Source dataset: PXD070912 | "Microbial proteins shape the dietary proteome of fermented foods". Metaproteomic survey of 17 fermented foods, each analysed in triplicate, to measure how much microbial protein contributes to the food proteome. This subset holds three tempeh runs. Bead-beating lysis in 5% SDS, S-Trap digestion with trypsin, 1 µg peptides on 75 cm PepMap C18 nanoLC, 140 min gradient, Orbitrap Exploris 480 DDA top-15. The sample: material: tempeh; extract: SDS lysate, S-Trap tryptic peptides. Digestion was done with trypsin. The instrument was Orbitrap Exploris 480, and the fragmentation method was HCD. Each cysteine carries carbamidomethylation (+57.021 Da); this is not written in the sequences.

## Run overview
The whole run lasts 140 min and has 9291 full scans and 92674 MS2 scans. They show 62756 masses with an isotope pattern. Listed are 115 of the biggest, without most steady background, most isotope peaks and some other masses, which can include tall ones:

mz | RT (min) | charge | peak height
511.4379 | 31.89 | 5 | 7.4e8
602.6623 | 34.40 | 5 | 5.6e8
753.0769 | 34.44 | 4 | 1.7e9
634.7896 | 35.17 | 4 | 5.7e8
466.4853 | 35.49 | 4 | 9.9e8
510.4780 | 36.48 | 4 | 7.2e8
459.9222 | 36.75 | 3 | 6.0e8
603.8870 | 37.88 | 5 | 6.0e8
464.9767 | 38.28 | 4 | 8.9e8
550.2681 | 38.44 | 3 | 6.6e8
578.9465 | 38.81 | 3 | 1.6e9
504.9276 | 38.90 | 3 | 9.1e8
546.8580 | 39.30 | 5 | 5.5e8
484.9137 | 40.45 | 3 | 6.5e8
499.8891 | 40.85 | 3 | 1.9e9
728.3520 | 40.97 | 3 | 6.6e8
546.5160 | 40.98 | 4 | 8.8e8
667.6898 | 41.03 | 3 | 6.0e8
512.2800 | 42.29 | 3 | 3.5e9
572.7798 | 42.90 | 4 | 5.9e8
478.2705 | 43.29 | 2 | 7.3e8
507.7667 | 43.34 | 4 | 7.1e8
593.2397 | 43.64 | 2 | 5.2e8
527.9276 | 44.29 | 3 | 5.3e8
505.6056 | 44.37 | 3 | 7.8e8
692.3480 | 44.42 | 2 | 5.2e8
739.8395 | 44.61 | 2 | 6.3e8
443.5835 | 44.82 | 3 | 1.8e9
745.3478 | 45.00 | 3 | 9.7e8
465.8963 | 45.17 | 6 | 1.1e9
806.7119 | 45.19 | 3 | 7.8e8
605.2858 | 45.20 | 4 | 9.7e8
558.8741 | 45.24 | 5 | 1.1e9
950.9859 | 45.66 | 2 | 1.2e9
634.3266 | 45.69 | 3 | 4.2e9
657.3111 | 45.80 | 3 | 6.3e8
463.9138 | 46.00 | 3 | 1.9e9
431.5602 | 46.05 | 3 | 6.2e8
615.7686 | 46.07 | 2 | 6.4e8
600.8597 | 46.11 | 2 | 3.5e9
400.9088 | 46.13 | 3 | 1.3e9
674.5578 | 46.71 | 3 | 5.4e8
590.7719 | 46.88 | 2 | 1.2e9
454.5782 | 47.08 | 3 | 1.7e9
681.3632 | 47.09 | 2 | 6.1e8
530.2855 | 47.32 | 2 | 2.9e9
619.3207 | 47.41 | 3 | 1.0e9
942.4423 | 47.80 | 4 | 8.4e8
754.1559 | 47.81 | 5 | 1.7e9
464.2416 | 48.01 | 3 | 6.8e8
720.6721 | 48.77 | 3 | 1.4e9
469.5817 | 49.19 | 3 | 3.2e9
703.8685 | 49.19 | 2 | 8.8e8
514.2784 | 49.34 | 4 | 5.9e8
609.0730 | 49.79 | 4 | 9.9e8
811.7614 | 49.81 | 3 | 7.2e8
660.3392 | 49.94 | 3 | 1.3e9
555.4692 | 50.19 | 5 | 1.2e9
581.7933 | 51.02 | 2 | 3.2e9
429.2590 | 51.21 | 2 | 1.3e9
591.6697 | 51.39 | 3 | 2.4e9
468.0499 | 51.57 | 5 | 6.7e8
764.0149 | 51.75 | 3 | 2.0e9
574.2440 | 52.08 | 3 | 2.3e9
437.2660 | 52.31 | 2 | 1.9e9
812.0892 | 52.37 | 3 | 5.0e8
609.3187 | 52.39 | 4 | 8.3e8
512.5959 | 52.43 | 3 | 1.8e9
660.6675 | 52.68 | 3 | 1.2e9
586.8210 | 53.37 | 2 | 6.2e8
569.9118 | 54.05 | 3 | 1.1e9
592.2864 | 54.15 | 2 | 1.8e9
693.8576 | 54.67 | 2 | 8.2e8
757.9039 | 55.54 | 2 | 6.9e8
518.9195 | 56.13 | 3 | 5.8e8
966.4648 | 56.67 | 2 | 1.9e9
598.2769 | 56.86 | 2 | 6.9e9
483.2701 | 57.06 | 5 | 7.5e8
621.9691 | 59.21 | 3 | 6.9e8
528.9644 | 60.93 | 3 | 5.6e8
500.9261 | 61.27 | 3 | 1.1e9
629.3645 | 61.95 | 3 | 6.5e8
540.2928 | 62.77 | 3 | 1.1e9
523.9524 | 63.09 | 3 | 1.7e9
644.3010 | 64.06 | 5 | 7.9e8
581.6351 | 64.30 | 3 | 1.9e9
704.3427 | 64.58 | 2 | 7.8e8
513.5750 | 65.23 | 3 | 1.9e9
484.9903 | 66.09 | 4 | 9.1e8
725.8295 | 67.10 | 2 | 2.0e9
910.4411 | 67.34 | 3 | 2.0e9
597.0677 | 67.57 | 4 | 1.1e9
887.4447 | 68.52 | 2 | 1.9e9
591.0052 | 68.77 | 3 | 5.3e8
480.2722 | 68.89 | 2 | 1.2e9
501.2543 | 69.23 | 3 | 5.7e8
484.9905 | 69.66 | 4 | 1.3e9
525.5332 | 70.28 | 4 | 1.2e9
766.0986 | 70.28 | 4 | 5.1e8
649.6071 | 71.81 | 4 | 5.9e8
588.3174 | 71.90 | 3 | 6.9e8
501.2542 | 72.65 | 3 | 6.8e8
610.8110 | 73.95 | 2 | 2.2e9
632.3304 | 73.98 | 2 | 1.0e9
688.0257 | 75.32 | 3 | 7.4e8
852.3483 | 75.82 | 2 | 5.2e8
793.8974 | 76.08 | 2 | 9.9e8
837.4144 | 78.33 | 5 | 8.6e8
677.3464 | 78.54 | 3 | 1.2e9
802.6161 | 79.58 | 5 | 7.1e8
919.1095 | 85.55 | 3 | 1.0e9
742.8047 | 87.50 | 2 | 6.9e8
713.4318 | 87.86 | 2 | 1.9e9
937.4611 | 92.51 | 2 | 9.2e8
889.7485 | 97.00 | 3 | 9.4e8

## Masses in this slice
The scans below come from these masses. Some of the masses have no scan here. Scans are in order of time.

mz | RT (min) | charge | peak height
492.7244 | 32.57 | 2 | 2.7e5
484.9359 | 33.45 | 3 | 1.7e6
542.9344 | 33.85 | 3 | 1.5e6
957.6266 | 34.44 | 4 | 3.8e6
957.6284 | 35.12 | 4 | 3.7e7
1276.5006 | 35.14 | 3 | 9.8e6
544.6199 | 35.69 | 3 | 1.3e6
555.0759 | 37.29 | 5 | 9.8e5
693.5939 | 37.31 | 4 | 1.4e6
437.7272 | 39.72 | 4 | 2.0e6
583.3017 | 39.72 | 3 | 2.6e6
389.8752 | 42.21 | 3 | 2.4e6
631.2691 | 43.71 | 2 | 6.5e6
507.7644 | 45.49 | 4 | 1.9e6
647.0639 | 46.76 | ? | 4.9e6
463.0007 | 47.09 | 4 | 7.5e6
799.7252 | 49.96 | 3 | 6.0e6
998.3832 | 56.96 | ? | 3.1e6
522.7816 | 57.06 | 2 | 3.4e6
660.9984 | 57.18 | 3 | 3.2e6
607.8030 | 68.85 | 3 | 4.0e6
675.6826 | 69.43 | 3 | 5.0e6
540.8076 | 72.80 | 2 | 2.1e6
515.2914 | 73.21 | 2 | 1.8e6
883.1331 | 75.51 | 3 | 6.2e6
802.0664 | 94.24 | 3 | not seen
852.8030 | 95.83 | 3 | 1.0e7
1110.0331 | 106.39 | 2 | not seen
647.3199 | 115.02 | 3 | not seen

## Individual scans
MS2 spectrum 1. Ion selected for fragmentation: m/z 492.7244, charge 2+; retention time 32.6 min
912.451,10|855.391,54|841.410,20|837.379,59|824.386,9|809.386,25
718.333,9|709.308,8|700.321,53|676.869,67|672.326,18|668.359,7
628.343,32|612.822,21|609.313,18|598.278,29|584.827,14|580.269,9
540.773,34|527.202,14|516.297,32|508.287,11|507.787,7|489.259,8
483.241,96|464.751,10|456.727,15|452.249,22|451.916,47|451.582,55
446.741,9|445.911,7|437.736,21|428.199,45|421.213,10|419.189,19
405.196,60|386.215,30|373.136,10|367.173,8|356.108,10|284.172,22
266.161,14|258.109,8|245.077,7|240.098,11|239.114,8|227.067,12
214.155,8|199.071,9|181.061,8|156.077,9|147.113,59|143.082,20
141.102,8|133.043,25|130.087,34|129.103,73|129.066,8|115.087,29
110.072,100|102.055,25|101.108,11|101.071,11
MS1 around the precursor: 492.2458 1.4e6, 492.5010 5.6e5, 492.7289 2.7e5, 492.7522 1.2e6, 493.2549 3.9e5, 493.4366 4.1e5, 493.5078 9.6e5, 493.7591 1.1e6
Best match: no confident match

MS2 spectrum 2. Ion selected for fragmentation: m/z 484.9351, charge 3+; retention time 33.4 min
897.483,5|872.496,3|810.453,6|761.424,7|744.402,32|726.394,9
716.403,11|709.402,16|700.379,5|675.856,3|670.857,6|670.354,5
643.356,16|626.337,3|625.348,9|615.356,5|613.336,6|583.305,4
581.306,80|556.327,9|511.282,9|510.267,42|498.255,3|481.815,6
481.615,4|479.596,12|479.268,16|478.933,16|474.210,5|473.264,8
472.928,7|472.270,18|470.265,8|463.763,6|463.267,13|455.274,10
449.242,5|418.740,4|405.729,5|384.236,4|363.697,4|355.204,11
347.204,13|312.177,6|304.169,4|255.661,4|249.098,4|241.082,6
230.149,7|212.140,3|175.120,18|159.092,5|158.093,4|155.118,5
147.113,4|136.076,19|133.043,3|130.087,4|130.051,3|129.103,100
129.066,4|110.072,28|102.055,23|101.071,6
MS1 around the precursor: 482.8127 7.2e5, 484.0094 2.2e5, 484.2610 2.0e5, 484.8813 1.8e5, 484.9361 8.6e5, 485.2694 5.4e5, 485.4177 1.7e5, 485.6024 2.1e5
Best match: RINATSTKAYATR
Est. probability: 99%
Annotated peaks:
136.076  imm Y
158.093  y1-NH3
175.120  y1
212.140  int TK-H2O
230.149  int TK
347.204  y3
355.204  y6++
363.697  b7-H2O++
384.236  b3
405.729  y7++
449.242  y8++
455.274  b4
463.267  b9-H2O++
463.763  b9-NH3++
472.270  b9++
478.933  prec-H2O+++
479.268  prec-H2O+++ isotope
510.267  y4
556.327  b5
581.306  y5
583.305  y11-H2O++
615.356  a6
625.348  b6-H2O
643.356  b6
709.402  y6
716.403  a7
726.394  b7-H2O
744.402  b7
810.453  y7
872.496  b8
897.483  y8

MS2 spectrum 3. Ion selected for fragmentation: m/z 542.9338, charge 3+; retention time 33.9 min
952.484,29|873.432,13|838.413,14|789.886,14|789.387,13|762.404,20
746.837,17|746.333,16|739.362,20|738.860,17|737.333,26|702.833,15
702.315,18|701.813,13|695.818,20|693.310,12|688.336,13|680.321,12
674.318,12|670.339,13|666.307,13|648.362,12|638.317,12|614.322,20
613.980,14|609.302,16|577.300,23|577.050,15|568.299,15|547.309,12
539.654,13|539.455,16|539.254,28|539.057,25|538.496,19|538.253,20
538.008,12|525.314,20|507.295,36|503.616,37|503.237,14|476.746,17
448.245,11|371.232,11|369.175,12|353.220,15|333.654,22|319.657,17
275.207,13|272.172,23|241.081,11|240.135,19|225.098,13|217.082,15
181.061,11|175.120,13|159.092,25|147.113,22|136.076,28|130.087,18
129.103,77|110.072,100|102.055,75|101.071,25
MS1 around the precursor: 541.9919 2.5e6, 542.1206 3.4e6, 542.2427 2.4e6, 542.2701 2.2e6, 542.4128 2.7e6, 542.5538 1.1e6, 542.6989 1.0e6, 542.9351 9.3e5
Best match: HVHEYAQNTVETAK
Est. probability: 99%
Annotated peaks:
101.071  imm Q
102.055  imm E
110.072  imm H
129.103  y1-H2O
130.087  y1-NH3
136.076  imm Y
147.113  y1
333.654  b5++
369.175  b6++
448.245  y4
503.237  b4
547.309  y5
648.362  y6
666.307  b5
737.333  b6
762.404  y7
873.432  y8-NH3

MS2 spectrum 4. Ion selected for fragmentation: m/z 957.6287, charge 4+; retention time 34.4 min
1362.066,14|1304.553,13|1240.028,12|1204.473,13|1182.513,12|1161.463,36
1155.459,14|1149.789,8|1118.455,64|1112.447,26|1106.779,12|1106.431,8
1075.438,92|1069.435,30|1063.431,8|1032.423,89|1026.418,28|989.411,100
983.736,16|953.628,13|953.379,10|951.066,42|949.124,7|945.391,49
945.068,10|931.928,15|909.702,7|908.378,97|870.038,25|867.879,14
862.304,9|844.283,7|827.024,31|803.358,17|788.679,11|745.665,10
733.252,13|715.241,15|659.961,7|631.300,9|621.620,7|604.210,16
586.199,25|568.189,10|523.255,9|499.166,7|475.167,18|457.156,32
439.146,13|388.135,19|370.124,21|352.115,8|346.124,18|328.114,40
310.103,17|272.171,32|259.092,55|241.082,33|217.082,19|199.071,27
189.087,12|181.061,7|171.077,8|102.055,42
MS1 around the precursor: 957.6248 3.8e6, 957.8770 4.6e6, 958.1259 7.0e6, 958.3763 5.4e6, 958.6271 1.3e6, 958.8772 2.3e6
Best match: ESEEEEEDQDEDEEQDKESQESEGSESQREPR
Est. probability: 99%
Annotated peaks:
102.055  a1
189.087  a2
199.071  b2-H2O
217.082  b2
241.082  int EE-H2O
259.092  int EE
272.171  y2
328.114  b3-H2O
346.124  b3
370.124  int EEE-H2O
388.135  int EEE
457.156  b4-H2O
475.167  b4
523.255  y9++
586.199  b5-H2O
604.210  b5
621.620  y16+++
631.300  y11++
659.961  y17+++
715.241  b6-H2O
733.252  b6
745.665  y19+++
788.679  y20+++
803.358  y14++
827.024  y21+++
844.283  b7-H2O
862.304  b7
867.879  y15++
870.038  y22+++
908.378  y23+++
931.928  y16++
951.066  y24+++
953.379  prec-NH3++++
953.628  prec-NH3++++ isotope
989.411  y25+++
1032.423  y26+++
1075.438  y27+++
1118.455  y28+++
1161.463  y29+++
1182.513  y20++
1204.473  y30+++
1240.028  y21++
1304.553  y22++
1362.066  y23++

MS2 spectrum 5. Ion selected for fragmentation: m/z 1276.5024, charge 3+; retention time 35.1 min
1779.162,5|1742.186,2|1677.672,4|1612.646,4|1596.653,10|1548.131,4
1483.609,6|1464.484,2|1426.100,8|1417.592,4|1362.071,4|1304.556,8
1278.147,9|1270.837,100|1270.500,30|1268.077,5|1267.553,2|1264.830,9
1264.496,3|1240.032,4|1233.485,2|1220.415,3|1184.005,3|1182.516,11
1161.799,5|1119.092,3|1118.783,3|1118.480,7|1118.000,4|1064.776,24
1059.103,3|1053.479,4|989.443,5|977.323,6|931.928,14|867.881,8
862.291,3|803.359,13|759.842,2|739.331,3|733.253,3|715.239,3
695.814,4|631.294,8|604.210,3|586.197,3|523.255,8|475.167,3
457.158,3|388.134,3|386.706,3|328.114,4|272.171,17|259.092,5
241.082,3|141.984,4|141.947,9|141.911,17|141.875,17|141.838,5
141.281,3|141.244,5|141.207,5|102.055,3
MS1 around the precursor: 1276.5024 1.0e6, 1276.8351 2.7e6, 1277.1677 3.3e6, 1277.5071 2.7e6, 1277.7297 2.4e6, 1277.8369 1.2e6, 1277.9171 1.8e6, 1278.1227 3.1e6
The same neutral mass as scan 4, at another charge. Shared peaks include scan 4's y11++, y14++, y15++, y16++, y20++, y21++, y22++ and y23++.
Best match: ESEEEEEDQDEDEEQDKESQESEGSESQREPR
Est. probability: 98%
Annotated peaks:
102.055  a1
241.082  int EE-H2O
259.092  int EE
272.171  y2
328.114  b3-H2O
386.706  y6++
388.134  int EEE
457.158  b4-H2O
475.167  b4
523.255  y9++
586.197  b5-H2O
604.210  b5
631.294  y11++
695.814  y12++
715.239  b6-H2O
733.253  b6
759.842  y13++
803.359  y14++
862.291  b7
867.881  y15++
931.928  y16++
977.323  b8
989.443  y17++
1053.479  y18++
1118.000  y19++
1182.516  y20++
1220.415  b10
1233.485  y31+++
1240.032  y21++
1270.500  prec-H2O+++
1270.837  prec-NH3+++
1304.556  y22++
1362.071  y23++
1417.592  y24-NH3++
1426.100  y24++
1464.484  b12
1483.609  y25++
1548.131  y26++
1612.646  y27++

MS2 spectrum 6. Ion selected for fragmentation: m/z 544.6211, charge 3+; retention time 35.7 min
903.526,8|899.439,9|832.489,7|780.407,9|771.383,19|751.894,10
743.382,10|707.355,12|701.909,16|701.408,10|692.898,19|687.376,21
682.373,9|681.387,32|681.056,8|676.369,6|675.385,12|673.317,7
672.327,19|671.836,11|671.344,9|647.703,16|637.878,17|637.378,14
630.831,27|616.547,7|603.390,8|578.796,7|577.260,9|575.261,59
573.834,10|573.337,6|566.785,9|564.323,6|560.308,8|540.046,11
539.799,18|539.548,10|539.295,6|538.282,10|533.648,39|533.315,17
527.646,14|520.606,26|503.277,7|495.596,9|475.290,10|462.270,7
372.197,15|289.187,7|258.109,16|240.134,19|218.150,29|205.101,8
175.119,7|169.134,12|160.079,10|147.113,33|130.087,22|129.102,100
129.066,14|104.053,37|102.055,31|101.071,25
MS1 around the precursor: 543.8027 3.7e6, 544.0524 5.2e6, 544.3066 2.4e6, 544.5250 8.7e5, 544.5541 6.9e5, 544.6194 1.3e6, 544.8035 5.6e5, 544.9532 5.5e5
Best match: AGEIKDRAAETAEAAK picked at isotope +1
Est. probability: 99%
Annotated peaks:
101.071  a2
102.055  imm E
129.066  b2
129.102  y1-H2O
130.087  y1-NH3
147.113  y1
218.150  y2
258.109  b3
289.187  y3
520.606  y15+++
538.282  prec-H2O+++
566.785  y11++
630.831  y12++
671.836  b13++
687.376  y13++
707.355  b14++
743.382  y14-NH3++
751.894  y14++
780.407  y15++

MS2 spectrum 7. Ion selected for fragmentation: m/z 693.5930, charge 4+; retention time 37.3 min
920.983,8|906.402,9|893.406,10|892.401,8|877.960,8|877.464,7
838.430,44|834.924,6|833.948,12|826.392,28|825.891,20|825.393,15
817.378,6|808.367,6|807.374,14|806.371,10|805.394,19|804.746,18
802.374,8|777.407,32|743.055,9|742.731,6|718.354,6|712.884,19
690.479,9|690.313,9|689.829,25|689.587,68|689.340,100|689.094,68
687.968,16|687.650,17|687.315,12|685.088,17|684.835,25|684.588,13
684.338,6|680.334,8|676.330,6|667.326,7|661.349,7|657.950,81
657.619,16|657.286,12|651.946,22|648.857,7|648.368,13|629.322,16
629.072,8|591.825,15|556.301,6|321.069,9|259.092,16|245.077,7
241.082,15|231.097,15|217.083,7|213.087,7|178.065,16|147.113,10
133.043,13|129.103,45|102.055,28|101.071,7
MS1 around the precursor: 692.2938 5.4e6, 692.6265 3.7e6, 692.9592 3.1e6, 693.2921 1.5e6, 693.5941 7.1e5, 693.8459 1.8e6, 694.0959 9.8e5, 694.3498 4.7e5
Best match: EETGEEKQSSLEEISKHRAEAQQK
Est. probability: 90%
Annotated peaks:
101.071  imm Q
102.055  a1
129.103  y1-H2O
147.113  y1
231.097  a2
241.082  b2-H2O
259.092  b2
556.301  y14+++
591.825  y10++
629.072  y22++++
629.322  y22++++ isotope
648.368  y11++
689.094  prec-H2O++++
689.340  prec-NH3++++
689.587  prec-NH3++++ isotope
712.884  y12++
742.731  y19+++
777.407  y13++
804.746  y21+++
833.948  y14++
838.430  y22+++
877.464  y15++
877.960  y15++ isotope
920.983  y16++

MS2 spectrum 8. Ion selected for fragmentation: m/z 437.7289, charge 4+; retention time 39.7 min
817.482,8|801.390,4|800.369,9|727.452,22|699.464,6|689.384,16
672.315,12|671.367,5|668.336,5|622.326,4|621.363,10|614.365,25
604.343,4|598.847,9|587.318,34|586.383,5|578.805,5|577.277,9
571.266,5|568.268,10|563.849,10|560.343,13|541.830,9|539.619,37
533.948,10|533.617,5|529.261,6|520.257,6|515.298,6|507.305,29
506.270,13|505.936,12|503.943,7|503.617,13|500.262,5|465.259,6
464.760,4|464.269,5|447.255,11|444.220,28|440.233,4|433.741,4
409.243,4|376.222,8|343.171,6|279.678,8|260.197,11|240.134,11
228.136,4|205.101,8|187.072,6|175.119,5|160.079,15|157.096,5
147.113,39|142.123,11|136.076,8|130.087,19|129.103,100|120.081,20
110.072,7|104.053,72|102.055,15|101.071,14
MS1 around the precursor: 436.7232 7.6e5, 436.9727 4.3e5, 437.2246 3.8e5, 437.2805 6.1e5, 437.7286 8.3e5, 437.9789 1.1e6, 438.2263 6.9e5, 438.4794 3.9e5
Best match: MTARDPMQKELATQK
Est. probability: 99%
Annotated peaks:
101.071  imm Q
102.055  imm E
104.053  imm M
129.103  y1-H2O
130.087  y1-NH3
147.113  y1
205.101  a2
343.171  int ARD
376.222  y3
409.243  y7++
444.220  int TARD
447.255  y4
464.269  y8-H2O++
464.760  y8-NH3++
505.936  y13+++
506.270  y13+++ isotope
539.619  y14+++
560.343  y5
578.805  y10-NH3++
587.318  y10++
671.367  y6-H2O
672.315  b6
689.384  y6
801.390  b14++
817.482  y7

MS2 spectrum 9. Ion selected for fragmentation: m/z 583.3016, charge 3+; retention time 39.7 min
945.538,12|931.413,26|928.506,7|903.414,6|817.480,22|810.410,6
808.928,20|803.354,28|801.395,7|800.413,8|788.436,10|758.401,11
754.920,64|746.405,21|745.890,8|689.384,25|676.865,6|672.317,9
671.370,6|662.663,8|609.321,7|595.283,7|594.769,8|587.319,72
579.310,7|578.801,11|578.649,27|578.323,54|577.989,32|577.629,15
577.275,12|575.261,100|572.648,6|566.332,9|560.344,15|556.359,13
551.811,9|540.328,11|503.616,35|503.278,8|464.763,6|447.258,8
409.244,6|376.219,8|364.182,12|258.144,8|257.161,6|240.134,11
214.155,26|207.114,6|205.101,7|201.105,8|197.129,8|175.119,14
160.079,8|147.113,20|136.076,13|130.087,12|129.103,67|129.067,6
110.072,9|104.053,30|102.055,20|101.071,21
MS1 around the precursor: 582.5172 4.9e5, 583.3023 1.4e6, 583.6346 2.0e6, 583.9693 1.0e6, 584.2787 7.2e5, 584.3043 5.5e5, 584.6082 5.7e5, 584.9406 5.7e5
Same neutral mass as scan 8, at another charge and at about the same time. Shared peaks include that scan's y1, y3, y4, y5, y6, y7, y7++ and y10++.
Best match: MTARDPMQKELATQK
Est. probability: 99%
Annotated peaks:
101.071  imm Q
102.055  imm E
104.053  imm M
129.103  y1-H2O
130.087  y1-NH3
147.113  y1
205.101  a2
257.161  y2-H2O
258.144  y2-NH3
376.219  y3
409.244  y7++
447.258  y4
464.763  y8-NH3++
560.344  y5
575.261  b5
577.629  prec-NH3+++
578.801  y10-NH3++
587.319  y10++
671.370  y6-H2O
672.317  b6
689.384  y6
758.401  y13++
800.413  y14-NH3++
801.395  b14++
803.354  b7
808.928  y14++
817.480  y7
903.414  a8
928.506  y8-NH3
931.413  b8
945.538  y8

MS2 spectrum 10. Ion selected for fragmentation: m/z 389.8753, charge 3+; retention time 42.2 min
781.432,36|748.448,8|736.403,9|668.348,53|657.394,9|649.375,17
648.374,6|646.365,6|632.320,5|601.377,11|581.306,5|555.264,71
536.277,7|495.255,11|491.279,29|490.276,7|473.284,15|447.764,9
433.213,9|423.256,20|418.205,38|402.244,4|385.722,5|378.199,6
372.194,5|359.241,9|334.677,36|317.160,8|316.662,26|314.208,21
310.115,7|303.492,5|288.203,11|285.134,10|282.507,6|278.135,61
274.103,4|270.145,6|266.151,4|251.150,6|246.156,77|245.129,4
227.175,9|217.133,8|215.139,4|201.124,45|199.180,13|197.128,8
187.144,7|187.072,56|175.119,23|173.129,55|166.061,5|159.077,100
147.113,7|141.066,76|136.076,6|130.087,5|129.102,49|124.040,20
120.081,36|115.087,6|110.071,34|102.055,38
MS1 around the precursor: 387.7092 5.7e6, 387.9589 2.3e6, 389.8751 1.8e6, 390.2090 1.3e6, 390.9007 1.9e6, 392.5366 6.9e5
Best match: GESIILHGDAR
Est. probability: 99%
Annotated peaks:
102.055  imm E
110.071  imm H
159.077  a2
173.129  int SI-CO
175.119  y1
187.072  b2
199.180  int II-CO
201.124  int SI
227.175  int II
246.156  y2
251.150  int LH
274.103  b3
278.135  y5++
310.115  int HGD
314.208  int SII
334.677  y6++
418.205  y4
447.764  y8++
491.279  y9++
555.264  y5
668.348  y6
781.432  y7

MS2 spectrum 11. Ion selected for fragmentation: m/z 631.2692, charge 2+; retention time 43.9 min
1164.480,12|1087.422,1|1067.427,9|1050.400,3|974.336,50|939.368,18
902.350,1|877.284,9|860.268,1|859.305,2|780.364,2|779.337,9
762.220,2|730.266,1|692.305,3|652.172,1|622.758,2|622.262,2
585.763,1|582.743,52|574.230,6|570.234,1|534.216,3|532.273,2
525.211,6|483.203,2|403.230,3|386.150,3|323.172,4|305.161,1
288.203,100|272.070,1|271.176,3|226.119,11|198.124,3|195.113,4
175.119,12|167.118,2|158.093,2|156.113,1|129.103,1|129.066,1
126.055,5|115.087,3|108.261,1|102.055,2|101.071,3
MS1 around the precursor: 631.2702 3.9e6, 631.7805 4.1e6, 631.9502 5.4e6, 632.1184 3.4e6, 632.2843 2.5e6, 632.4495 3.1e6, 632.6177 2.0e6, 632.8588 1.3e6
Best match: PPQCSCEDIR
Est. probability: 99%
Annotated peaks:
101.071  imm Q
102.055  imm E
158.093  y1-NH3
167.118  a2
175.119  y1
195.113  b2
198.124  int PQ-CO
226.119  int PQ
271.176  y2-NH3
288.203  y2
305.161  b3-H2O
323.172  b3
386.150  int PQC
403.230  y3
483.203  b4
525.211  y8-H2O++
532.273  y4
534.216  y8++
570.234  b5
574.230  y9-NH3++
582.743  y9++
622.262  prec-H2O++
622.758  prec-NH3++
692.305  y5
730.266  b6
779.337  y6
859.305  b7
939.368  y7
974.336  b8
1050.400  y8-NH3
1067.427  y8
1087.422  b9
1164.480  y9

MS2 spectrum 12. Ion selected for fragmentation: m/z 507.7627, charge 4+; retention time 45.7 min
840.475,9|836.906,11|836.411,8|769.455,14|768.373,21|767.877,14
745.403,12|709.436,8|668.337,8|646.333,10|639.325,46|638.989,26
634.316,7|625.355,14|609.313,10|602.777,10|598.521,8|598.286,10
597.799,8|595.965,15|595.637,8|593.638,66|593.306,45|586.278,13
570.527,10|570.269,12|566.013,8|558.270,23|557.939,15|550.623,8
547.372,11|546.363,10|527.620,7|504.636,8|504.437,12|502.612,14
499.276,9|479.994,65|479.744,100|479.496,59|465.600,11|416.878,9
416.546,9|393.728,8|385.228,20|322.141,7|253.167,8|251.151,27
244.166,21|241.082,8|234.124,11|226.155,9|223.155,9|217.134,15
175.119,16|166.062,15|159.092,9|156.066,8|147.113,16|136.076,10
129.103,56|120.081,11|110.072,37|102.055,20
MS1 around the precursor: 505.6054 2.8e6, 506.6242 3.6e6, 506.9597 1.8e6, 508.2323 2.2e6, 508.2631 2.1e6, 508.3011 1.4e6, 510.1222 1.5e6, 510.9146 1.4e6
Best match: LHENIARPSRADFYNPK
Est. probability: 45%
Annotated peaks:
102.055  imm E
110.072  imm H
120.081  imm F
129.103  y1-H2O
136.076  imm Y
147.113  y1
223.155  a2
226.155  y2-H2O
244.166  y2
251.151  b2
479.496  y16++++
479.744  y16++++ isotope
479.994  y16++++ 2nd isotope
593.306  y15+++
593.638  y15+++ isotope
595.637  b15+++
597.799  y10++
638.989  y16+++
639.325  y16+++ isotope
668.337  y5

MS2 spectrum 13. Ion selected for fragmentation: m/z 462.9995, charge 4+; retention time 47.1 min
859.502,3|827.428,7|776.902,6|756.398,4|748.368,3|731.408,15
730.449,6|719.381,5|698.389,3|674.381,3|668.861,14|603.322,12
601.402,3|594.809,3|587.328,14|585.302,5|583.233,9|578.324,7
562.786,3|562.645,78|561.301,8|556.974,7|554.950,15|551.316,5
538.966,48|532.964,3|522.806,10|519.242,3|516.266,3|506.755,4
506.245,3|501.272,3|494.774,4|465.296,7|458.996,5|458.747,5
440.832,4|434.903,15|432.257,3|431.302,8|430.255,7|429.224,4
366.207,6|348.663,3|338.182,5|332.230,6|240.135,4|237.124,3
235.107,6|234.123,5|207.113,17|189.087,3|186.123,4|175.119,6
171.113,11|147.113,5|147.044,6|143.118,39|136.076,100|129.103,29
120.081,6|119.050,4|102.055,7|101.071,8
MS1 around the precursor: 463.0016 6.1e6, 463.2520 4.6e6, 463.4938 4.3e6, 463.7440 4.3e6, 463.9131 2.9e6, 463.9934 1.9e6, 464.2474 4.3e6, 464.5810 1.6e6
Best match: YAIREDIEKGIEKER
Est. probability: 99%
Annotated peaks:
102.055  imm E
136.076  imm Y
143.118  int GI-CO
171.113  int GI
175.119  y1
186.123  int KG
207.113  a2
235.107  b2
366.207  y6++
430.255  y7++
432.257  y3
458.747  prec-NH3++++
458.996  prec-NH3++++ isotope
494.774  y8++
501.272  y12+++
538.966  y13+++
551.316  y9++
561.301  y4
562.645  y14+++
674.381  y5
731.408  y6
748.368  b6
859.502  y7

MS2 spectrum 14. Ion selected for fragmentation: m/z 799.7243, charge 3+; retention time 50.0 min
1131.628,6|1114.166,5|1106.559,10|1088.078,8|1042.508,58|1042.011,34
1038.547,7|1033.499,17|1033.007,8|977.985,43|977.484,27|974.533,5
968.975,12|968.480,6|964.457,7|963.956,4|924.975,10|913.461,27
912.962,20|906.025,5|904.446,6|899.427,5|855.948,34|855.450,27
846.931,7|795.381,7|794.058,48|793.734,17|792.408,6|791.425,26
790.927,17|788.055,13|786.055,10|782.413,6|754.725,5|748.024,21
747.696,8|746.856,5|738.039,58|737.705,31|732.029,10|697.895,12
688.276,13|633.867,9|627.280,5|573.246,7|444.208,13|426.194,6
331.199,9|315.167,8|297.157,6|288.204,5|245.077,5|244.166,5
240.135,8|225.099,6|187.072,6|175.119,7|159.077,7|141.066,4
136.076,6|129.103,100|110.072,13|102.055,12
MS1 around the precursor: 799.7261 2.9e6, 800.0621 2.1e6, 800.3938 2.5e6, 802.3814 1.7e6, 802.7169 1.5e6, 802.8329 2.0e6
Best match: unknown

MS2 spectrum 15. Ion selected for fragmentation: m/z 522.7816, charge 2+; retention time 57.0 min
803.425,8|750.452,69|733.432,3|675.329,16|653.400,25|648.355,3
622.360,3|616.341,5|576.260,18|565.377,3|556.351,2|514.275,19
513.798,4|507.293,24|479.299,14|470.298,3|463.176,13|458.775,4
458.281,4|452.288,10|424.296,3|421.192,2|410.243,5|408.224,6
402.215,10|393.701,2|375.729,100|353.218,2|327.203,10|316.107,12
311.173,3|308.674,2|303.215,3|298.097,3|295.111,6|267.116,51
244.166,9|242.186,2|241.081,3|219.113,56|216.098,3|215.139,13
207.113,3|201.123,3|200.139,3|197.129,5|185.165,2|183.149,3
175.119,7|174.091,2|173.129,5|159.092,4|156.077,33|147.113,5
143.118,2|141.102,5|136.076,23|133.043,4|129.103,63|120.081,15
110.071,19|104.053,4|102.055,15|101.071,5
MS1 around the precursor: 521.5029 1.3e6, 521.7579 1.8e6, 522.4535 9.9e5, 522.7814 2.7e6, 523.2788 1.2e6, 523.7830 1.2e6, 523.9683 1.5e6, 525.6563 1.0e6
Best match: YMPPVNVPK
Est. probability: 98%
Annotated peaks:
104.053  imm M
129.103  y1-H2O
136.076  imm Y
147.113  y1
197.129  int PV
244.166  y2
267.116  a2
295.111  b2
311.173  int PVN
327.203  y6++
375.729  y7++
408.224  int PPVN
410.243  int PVNV
507.293  int PPVNV
556.351  y5
653.400  y6
733.432  y7-NH3
750.452  y7

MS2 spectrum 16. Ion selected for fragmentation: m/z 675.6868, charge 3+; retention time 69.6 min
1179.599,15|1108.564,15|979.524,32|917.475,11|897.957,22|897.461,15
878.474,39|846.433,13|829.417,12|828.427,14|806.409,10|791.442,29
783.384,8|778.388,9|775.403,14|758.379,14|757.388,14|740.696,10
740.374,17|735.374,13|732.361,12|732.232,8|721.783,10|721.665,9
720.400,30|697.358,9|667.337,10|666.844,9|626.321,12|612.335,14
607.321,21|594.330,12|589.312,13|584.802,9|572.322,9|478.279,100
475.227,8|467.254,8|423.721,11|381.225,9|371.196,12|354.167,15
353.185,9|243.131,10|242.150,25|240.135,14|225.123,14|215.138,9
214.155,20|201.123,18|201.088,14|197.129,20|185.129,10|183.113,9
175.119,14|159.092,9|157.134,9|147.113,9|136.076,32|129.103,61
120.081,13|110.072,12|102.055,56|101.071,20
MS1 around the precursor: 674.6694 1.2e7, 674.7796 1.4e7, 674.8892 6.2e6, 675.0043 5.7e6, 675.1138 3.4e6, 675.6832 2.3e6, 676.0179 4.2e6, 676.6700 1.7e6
Best match: QLELQYAAETSALEPPHK
Est. probability: 99%
Annotated peaks:
101.071  a1
102.055  imm E
110.072  imm H
129.103  y1-H2O
136.076  imm Y
147.113  y1
157.134  int AL-CO
185.129  int AL
201.088  int AE
214.155  a2
225.123  b2-NH3
242.150  b2
353.185  b3-H2O
354.167  b3-NH3
371.196  b3
381.225  y3
467.254  b4-NH3
478.279  y4
589.312  y5-H2O
594.330  b5-H2O
607.321  y5
612.335  b5
720.400  y6
757.388  b6-H2O
758.379  b6-NH3
775.403  b6
791.442  y7
828.427  b7-H2O
829.417  b7-NH3
846.433  b7
878.474  y8
917.475  b8
979.524  y9
1108.564  y10
1179.599  y11

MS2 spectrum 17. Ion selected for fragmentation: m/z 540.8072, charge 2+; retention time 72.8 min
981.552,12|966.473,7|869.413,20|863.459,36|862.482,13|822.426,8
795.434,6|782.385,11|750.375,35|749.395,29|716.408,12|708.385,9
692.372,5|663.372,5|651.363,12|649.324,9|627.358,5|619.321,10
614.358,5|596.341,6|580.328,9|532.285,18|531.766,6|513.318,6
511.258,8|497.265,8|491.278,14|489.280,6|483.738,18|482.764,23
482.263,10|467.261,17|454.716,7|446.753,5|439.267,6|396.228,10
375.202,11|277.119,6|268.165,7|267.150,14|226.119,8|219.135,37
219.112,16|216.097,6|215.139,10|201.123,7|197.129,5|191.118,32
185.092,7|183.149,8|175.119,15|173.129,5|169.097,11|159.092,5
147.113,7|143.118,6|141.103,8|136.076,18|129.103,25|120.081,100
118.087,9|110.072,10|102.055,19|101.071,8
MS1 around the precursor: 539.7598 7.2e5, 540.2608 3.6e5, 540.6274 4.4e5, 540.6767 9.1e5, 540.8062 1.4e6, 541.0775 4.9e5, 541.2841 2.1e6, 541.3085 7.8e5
Best match: APVAGAPQGLTV
Est. probability: 99%
Annotated peaks:
101.071  imm Q
118.087  y1
141.103  a2
169.097  b2
201.123  y2-H2O
219.135  y2
226.119  int GAP
268.165  b3
396.228  b5
439.267  a6
467.261  b6
532.285  prec-NH3++
596.341  y6-H2O
614.358  y6
692.372  b8
749.395  b9
795.434  y9-H2O
862.482  b10

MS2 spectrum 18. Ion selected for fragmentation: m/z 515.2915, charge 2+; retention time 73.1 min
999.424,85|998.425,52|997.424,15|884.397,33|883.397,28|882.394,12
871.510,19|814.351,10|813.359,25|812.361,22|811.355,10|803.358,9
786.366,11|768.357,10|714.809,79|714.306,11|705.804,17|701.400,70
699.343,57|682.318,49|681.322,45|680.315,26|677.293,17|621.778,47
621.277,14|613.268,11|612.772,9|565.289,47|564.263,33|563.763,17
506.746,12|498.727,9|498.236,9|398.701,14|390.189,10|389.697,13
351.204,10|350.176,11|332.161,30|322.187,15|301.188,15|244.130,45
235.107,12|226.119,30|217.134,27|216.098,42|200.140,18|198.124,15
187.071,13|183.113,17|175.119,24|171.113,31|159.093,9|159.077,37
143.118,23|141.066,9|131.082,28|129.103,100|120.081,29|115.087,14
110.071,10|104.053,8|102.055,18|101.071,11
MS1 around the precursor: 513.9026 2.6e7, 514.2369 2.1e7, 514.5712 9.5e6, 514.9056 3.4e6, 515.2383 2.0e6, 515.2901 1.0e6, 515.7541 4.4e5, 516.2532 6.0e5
Best match: ASGLPWTVAK
Est. probability: 40%
Could also be: SAGLPWSLAK (prob. 5%)
Different peptides fit this precursor.
Annotated peaks (top candidate):
129.103  y1-H2O
131.082  a2
141.066  b2-H2O
159.077  b2
159.093  imm W
200.140  y2-H2O
216.098  b3
351.204  y6++
701.400  y6
871.510  y8

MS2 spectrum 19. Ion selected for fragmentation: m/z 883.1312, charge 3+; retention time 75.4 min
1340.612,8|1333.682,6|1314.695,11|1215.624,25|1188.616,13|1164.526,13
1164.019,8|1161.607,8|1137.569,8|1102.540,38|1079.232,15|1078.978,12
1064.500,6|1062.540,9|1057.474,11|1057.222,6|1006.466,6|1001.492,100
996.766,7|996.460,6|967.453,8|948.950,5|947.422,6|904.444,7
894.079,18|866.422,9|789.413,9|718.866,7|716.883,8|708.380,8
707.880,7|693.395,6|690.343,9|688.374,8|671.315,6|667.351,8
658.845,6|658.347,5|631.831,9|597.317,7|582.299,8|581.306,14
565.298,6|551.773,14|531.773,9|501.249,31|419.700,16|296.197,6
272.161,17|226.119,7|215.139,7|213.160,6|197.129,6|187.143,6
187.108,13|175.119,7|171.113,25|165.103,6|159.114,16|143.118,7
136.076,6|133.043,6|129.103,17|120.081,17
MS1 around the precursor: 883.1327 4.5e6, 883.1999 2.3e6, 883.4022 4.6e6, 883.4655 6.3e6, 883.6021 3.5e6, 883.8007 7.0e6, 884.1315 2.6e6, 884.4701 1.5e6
Best match: VATPANWKPGDPVVITPDVTNEQAK
Est. probability: 90%
Annotated peaks:
129.103  y1-H2O
143.118  a2
171.113  b2
187.143  int IT-CO
197.129  int PV
213.160  int VI
215.139  int IT
272.161  b3
296.197  int PVV
501.249  y9++
551.773  y10++
565.298  int PGDPVV
597.317  int PANWK
658.347  b13-H2O++
658.845  b13-H2O++ isotope
667.351  b13++
690.343  y6
707.880  b14-H2O++
708.380  b14-H2O++ isotope
716.883  b14++
789.413  y7
904.444  y8
1001.492  y9
1102.540  y10
1137.569  b11
1188.616  y22++
1215.624  y11
1314.695  y12
1333.682  b13

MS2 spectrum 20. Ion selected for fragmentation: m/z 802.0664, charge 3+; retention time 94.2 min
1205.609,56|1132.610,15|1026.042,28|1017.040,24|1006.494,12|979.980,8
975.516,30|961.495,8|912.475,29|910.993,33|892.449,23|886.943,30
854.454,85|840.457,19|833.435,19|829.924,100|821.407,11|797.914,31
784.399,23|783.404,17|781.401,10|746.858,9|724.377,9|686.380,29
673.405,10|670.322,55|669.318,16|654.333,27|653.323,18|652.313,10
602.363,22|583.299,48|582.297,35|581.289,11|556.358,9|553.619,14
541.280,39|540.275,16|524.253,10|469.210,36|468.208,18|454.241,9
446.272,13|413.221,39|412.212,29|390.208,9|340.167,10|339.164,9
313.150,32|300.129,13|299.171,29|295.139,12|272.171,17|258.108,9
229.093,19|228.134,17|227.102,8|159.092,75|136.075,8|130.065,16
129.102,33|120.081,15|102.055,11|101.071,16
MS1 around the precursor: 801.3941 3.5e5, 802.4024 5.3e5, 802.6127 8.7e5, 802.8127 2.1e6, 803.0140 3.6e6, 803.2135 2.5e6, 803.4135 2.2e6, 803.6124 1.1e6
Best match: SSRLEIPEPEM[Oxidation]INPLADYWK
Est. probability: 60%
Annotated peaks:
102.055  imm E
129.102  y1-H2O
136.075  imm Y
159.092  imm W
686.380  b6
746.858  y12++
892.449  y7
912.475  b8
1006.494  y8
Looks chimeric with: LNALKPDNRIESEGGLIETWNPNNKPFQCAGVALSR (5+, m/z 802.61): b2 228.134, b3 299.171, y4 446.272, y6 602.363, y11 1205.609

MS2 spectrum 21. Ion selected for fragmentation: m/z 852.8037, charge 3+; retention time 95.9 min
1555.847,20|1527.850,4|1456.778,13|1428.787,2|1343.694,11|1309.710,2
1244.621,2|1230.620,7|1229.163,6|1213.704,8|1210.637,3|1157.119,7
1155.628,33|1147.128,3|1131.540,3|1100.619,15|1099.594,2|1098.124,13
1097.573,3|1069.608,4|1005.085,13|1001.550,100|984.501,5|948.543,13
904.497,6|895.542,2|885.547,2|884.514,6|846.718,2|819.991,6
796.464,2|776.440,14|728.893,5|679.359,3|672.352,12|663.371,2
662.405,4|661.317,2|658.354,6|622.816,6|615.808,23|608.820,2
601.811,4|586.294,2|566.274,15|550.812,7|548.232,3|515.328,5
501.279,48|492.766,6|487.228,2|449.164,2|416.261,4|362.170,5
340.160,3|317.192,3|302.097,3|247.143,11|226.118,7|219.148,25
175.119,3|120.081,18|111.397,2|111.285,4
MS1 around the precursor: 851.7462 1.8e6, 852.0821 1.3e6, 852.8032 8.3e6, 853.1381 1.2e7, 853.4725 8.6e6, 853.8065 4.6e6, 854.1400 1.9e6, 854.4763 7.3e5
Best match: VFDGELQEGRVLIVPQNFVVAAR
Est. probability: 99%
Annotated peaks:
120.081  imm F
175.119  y1
219.148  a2
226.118  int PQ
247.143  b2
302.097  int DGE
317.192  y3
340.160  int PQN
362.170  b3
416.261  y4
449.164  int FDGE
487.228  int PQNF
492.766  y9-NH3++
501.279  y9++
515.328  y5
548.232  b5
550.812  y10++
566.274  b10++
586.294  int PQNFV
615.808  b11++
661.317  b6
672.352  b12++
728.893  b13++
776.440  y7
819.991  y15++
884.514  y16++
904.497  y8
948.543  y17++
1001.550  y9
1005.085  y18++
1069.608  y19++
1098.124  y20++
1100.619  y10
1131.540  b10
1147.128  b21-H2O++
1155.628  y21++
1213.704  y11
1229.163  y22++
1230.620  b11
1343.694  b12
1428.787  a13
1456.778  b13
1527.850  a14
1555.847  b14

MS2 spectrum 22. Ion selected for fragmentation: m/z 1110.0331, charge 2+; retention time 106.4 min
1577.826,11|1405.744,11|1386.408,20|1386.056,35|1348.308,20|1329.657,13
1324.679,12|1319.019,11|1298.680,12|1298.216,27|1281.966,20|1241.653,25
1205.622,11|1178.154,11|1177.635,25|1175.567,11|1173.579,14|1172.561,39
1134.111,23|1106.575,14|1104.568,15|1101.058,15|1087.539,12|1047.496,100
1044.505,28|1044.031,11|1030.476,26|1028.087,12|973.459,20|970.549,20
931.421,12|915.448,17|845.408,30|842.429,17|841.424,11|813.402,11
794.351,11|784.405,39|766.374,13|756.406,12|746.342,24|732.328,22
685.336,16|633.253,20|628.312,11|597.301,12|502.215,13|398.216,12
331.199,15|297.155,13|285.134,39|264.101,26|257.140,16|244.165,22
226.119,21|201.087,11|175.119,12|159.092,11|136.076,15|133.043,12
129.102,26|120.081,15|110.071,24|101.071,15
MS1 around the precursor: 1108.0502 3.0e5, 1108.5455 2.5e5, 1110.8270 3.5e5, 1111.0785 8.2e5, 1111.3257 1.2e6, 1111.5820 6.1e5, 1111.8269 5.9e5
Best match: ISGEDLMVQAQPGVTCLGVMN
Est. probability: 90%
Annotated peaks:
101.071  imm Q
133.043  imm C(cam)
264.101  y2
297.155  int AQP
502.215  b5
628.312  int PGVTCL
746.342  b7
794.351  y7
845.408  b8
973.459  b9
1030.476  y10-NH3
1044.505  b10
1047.496  y10
1172.561  b11
1175.567  y11

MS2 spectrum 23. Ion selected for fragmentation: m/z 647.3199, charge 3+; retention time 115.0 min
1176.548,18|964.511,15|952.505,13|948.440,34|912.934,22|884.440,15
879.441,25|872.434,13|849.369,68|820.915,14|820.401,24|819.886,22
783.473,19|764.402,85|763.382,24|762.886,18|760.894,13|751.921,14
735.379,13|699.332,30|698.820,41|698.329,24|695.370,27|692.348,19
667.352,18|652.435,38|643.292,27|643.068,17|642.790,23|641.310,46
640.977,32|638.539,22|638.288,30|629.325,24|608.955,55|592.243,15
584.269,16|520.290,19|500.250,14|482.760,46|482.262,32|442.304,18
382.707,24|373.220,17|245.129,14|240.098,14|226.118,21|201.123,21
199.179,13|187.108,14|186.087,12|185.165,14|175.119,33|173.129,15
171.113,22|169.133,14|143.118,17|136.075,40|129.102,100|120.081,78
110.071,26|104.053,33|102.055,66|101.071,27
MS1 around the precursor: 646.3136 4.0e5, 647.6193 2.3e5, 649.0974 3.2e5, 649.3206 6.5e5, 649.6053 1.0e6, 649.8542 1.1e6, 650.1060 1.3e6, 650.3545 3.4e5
Best match: RDDIFSDVLDPFFPTR
Est. probability: 99%
Annotated peaks:
120.081  imm F
175.119  y1
373.220  y3
382.707  y6++
500.250  b4
520.290  y4
641.310  prec-H2O+++
667.352  y5
764.402  y6
849.369  b7
879.441  y7
948.440  b8
1176.548  b10

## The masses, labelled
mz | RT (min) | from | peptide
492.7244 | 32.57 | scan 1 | unknown
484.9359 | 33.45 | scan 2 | RINATSTKAYATR
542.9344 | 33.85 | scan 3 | HVHEYAQNTVETAK
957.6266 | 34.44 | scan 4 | ESEEEEEDQDEDEEQDKESQESEGSESQREPR
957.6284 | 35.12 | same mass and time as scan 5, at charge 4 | ESEEEEEDQDEDEEQDKESQESEGSESQREPR
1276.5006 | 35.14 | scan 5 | ESEEEEEDQDEDEEQDKESQESEGSESQREPR
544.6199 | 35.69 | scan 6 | AGEIKDRAAETAEAAK picked at isotope +1
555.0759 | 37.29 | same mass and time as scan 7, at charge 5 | EETGEEKQSSLEEISKHRAEAQQK
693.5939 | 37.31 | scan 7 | EETGEEKQSSLEEISKHRAEAQQK
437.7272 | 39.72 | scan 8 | MTARDPMQKELATQK
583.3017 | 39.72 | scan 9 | MTARDPMQKELATQK
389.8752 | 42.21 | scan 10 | GESIILHGDAR
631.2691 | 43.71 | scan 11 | PPQCSCEDIR
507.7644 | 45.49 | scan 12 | LHENIARPSRADFYNPK (only a guess)
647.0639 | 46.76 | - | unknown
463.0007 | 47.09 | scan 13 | YAIREDIEKGIEKER
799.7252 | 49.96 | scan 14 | unknown
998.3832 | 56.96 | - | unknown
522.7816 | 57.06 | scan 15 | YMPPVNVPK
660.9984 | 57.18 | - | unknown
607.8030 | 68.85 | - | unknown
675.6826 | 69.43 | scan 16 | QLELQYAAETSALEPPHK
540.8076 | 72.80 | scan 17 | APVAGAPQGLTV
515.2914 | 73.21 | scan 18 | ASGLPWTVAK (only a guess)
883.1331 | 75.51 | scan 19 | VATPANWKPGDPVVITPDVTNEQAK
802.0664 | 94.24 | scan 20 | SSRLEIPEPEM[Oxidation]INPLADYWK (uncertain)
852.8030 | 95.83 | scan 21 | VFDGELQEGRVLIVPQNFVVAAR
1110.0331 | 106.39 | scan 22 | ISGEDLMVQAQPGVTCLGVMN
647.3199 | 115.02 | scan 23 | RDDIFSDVLDPFFPTR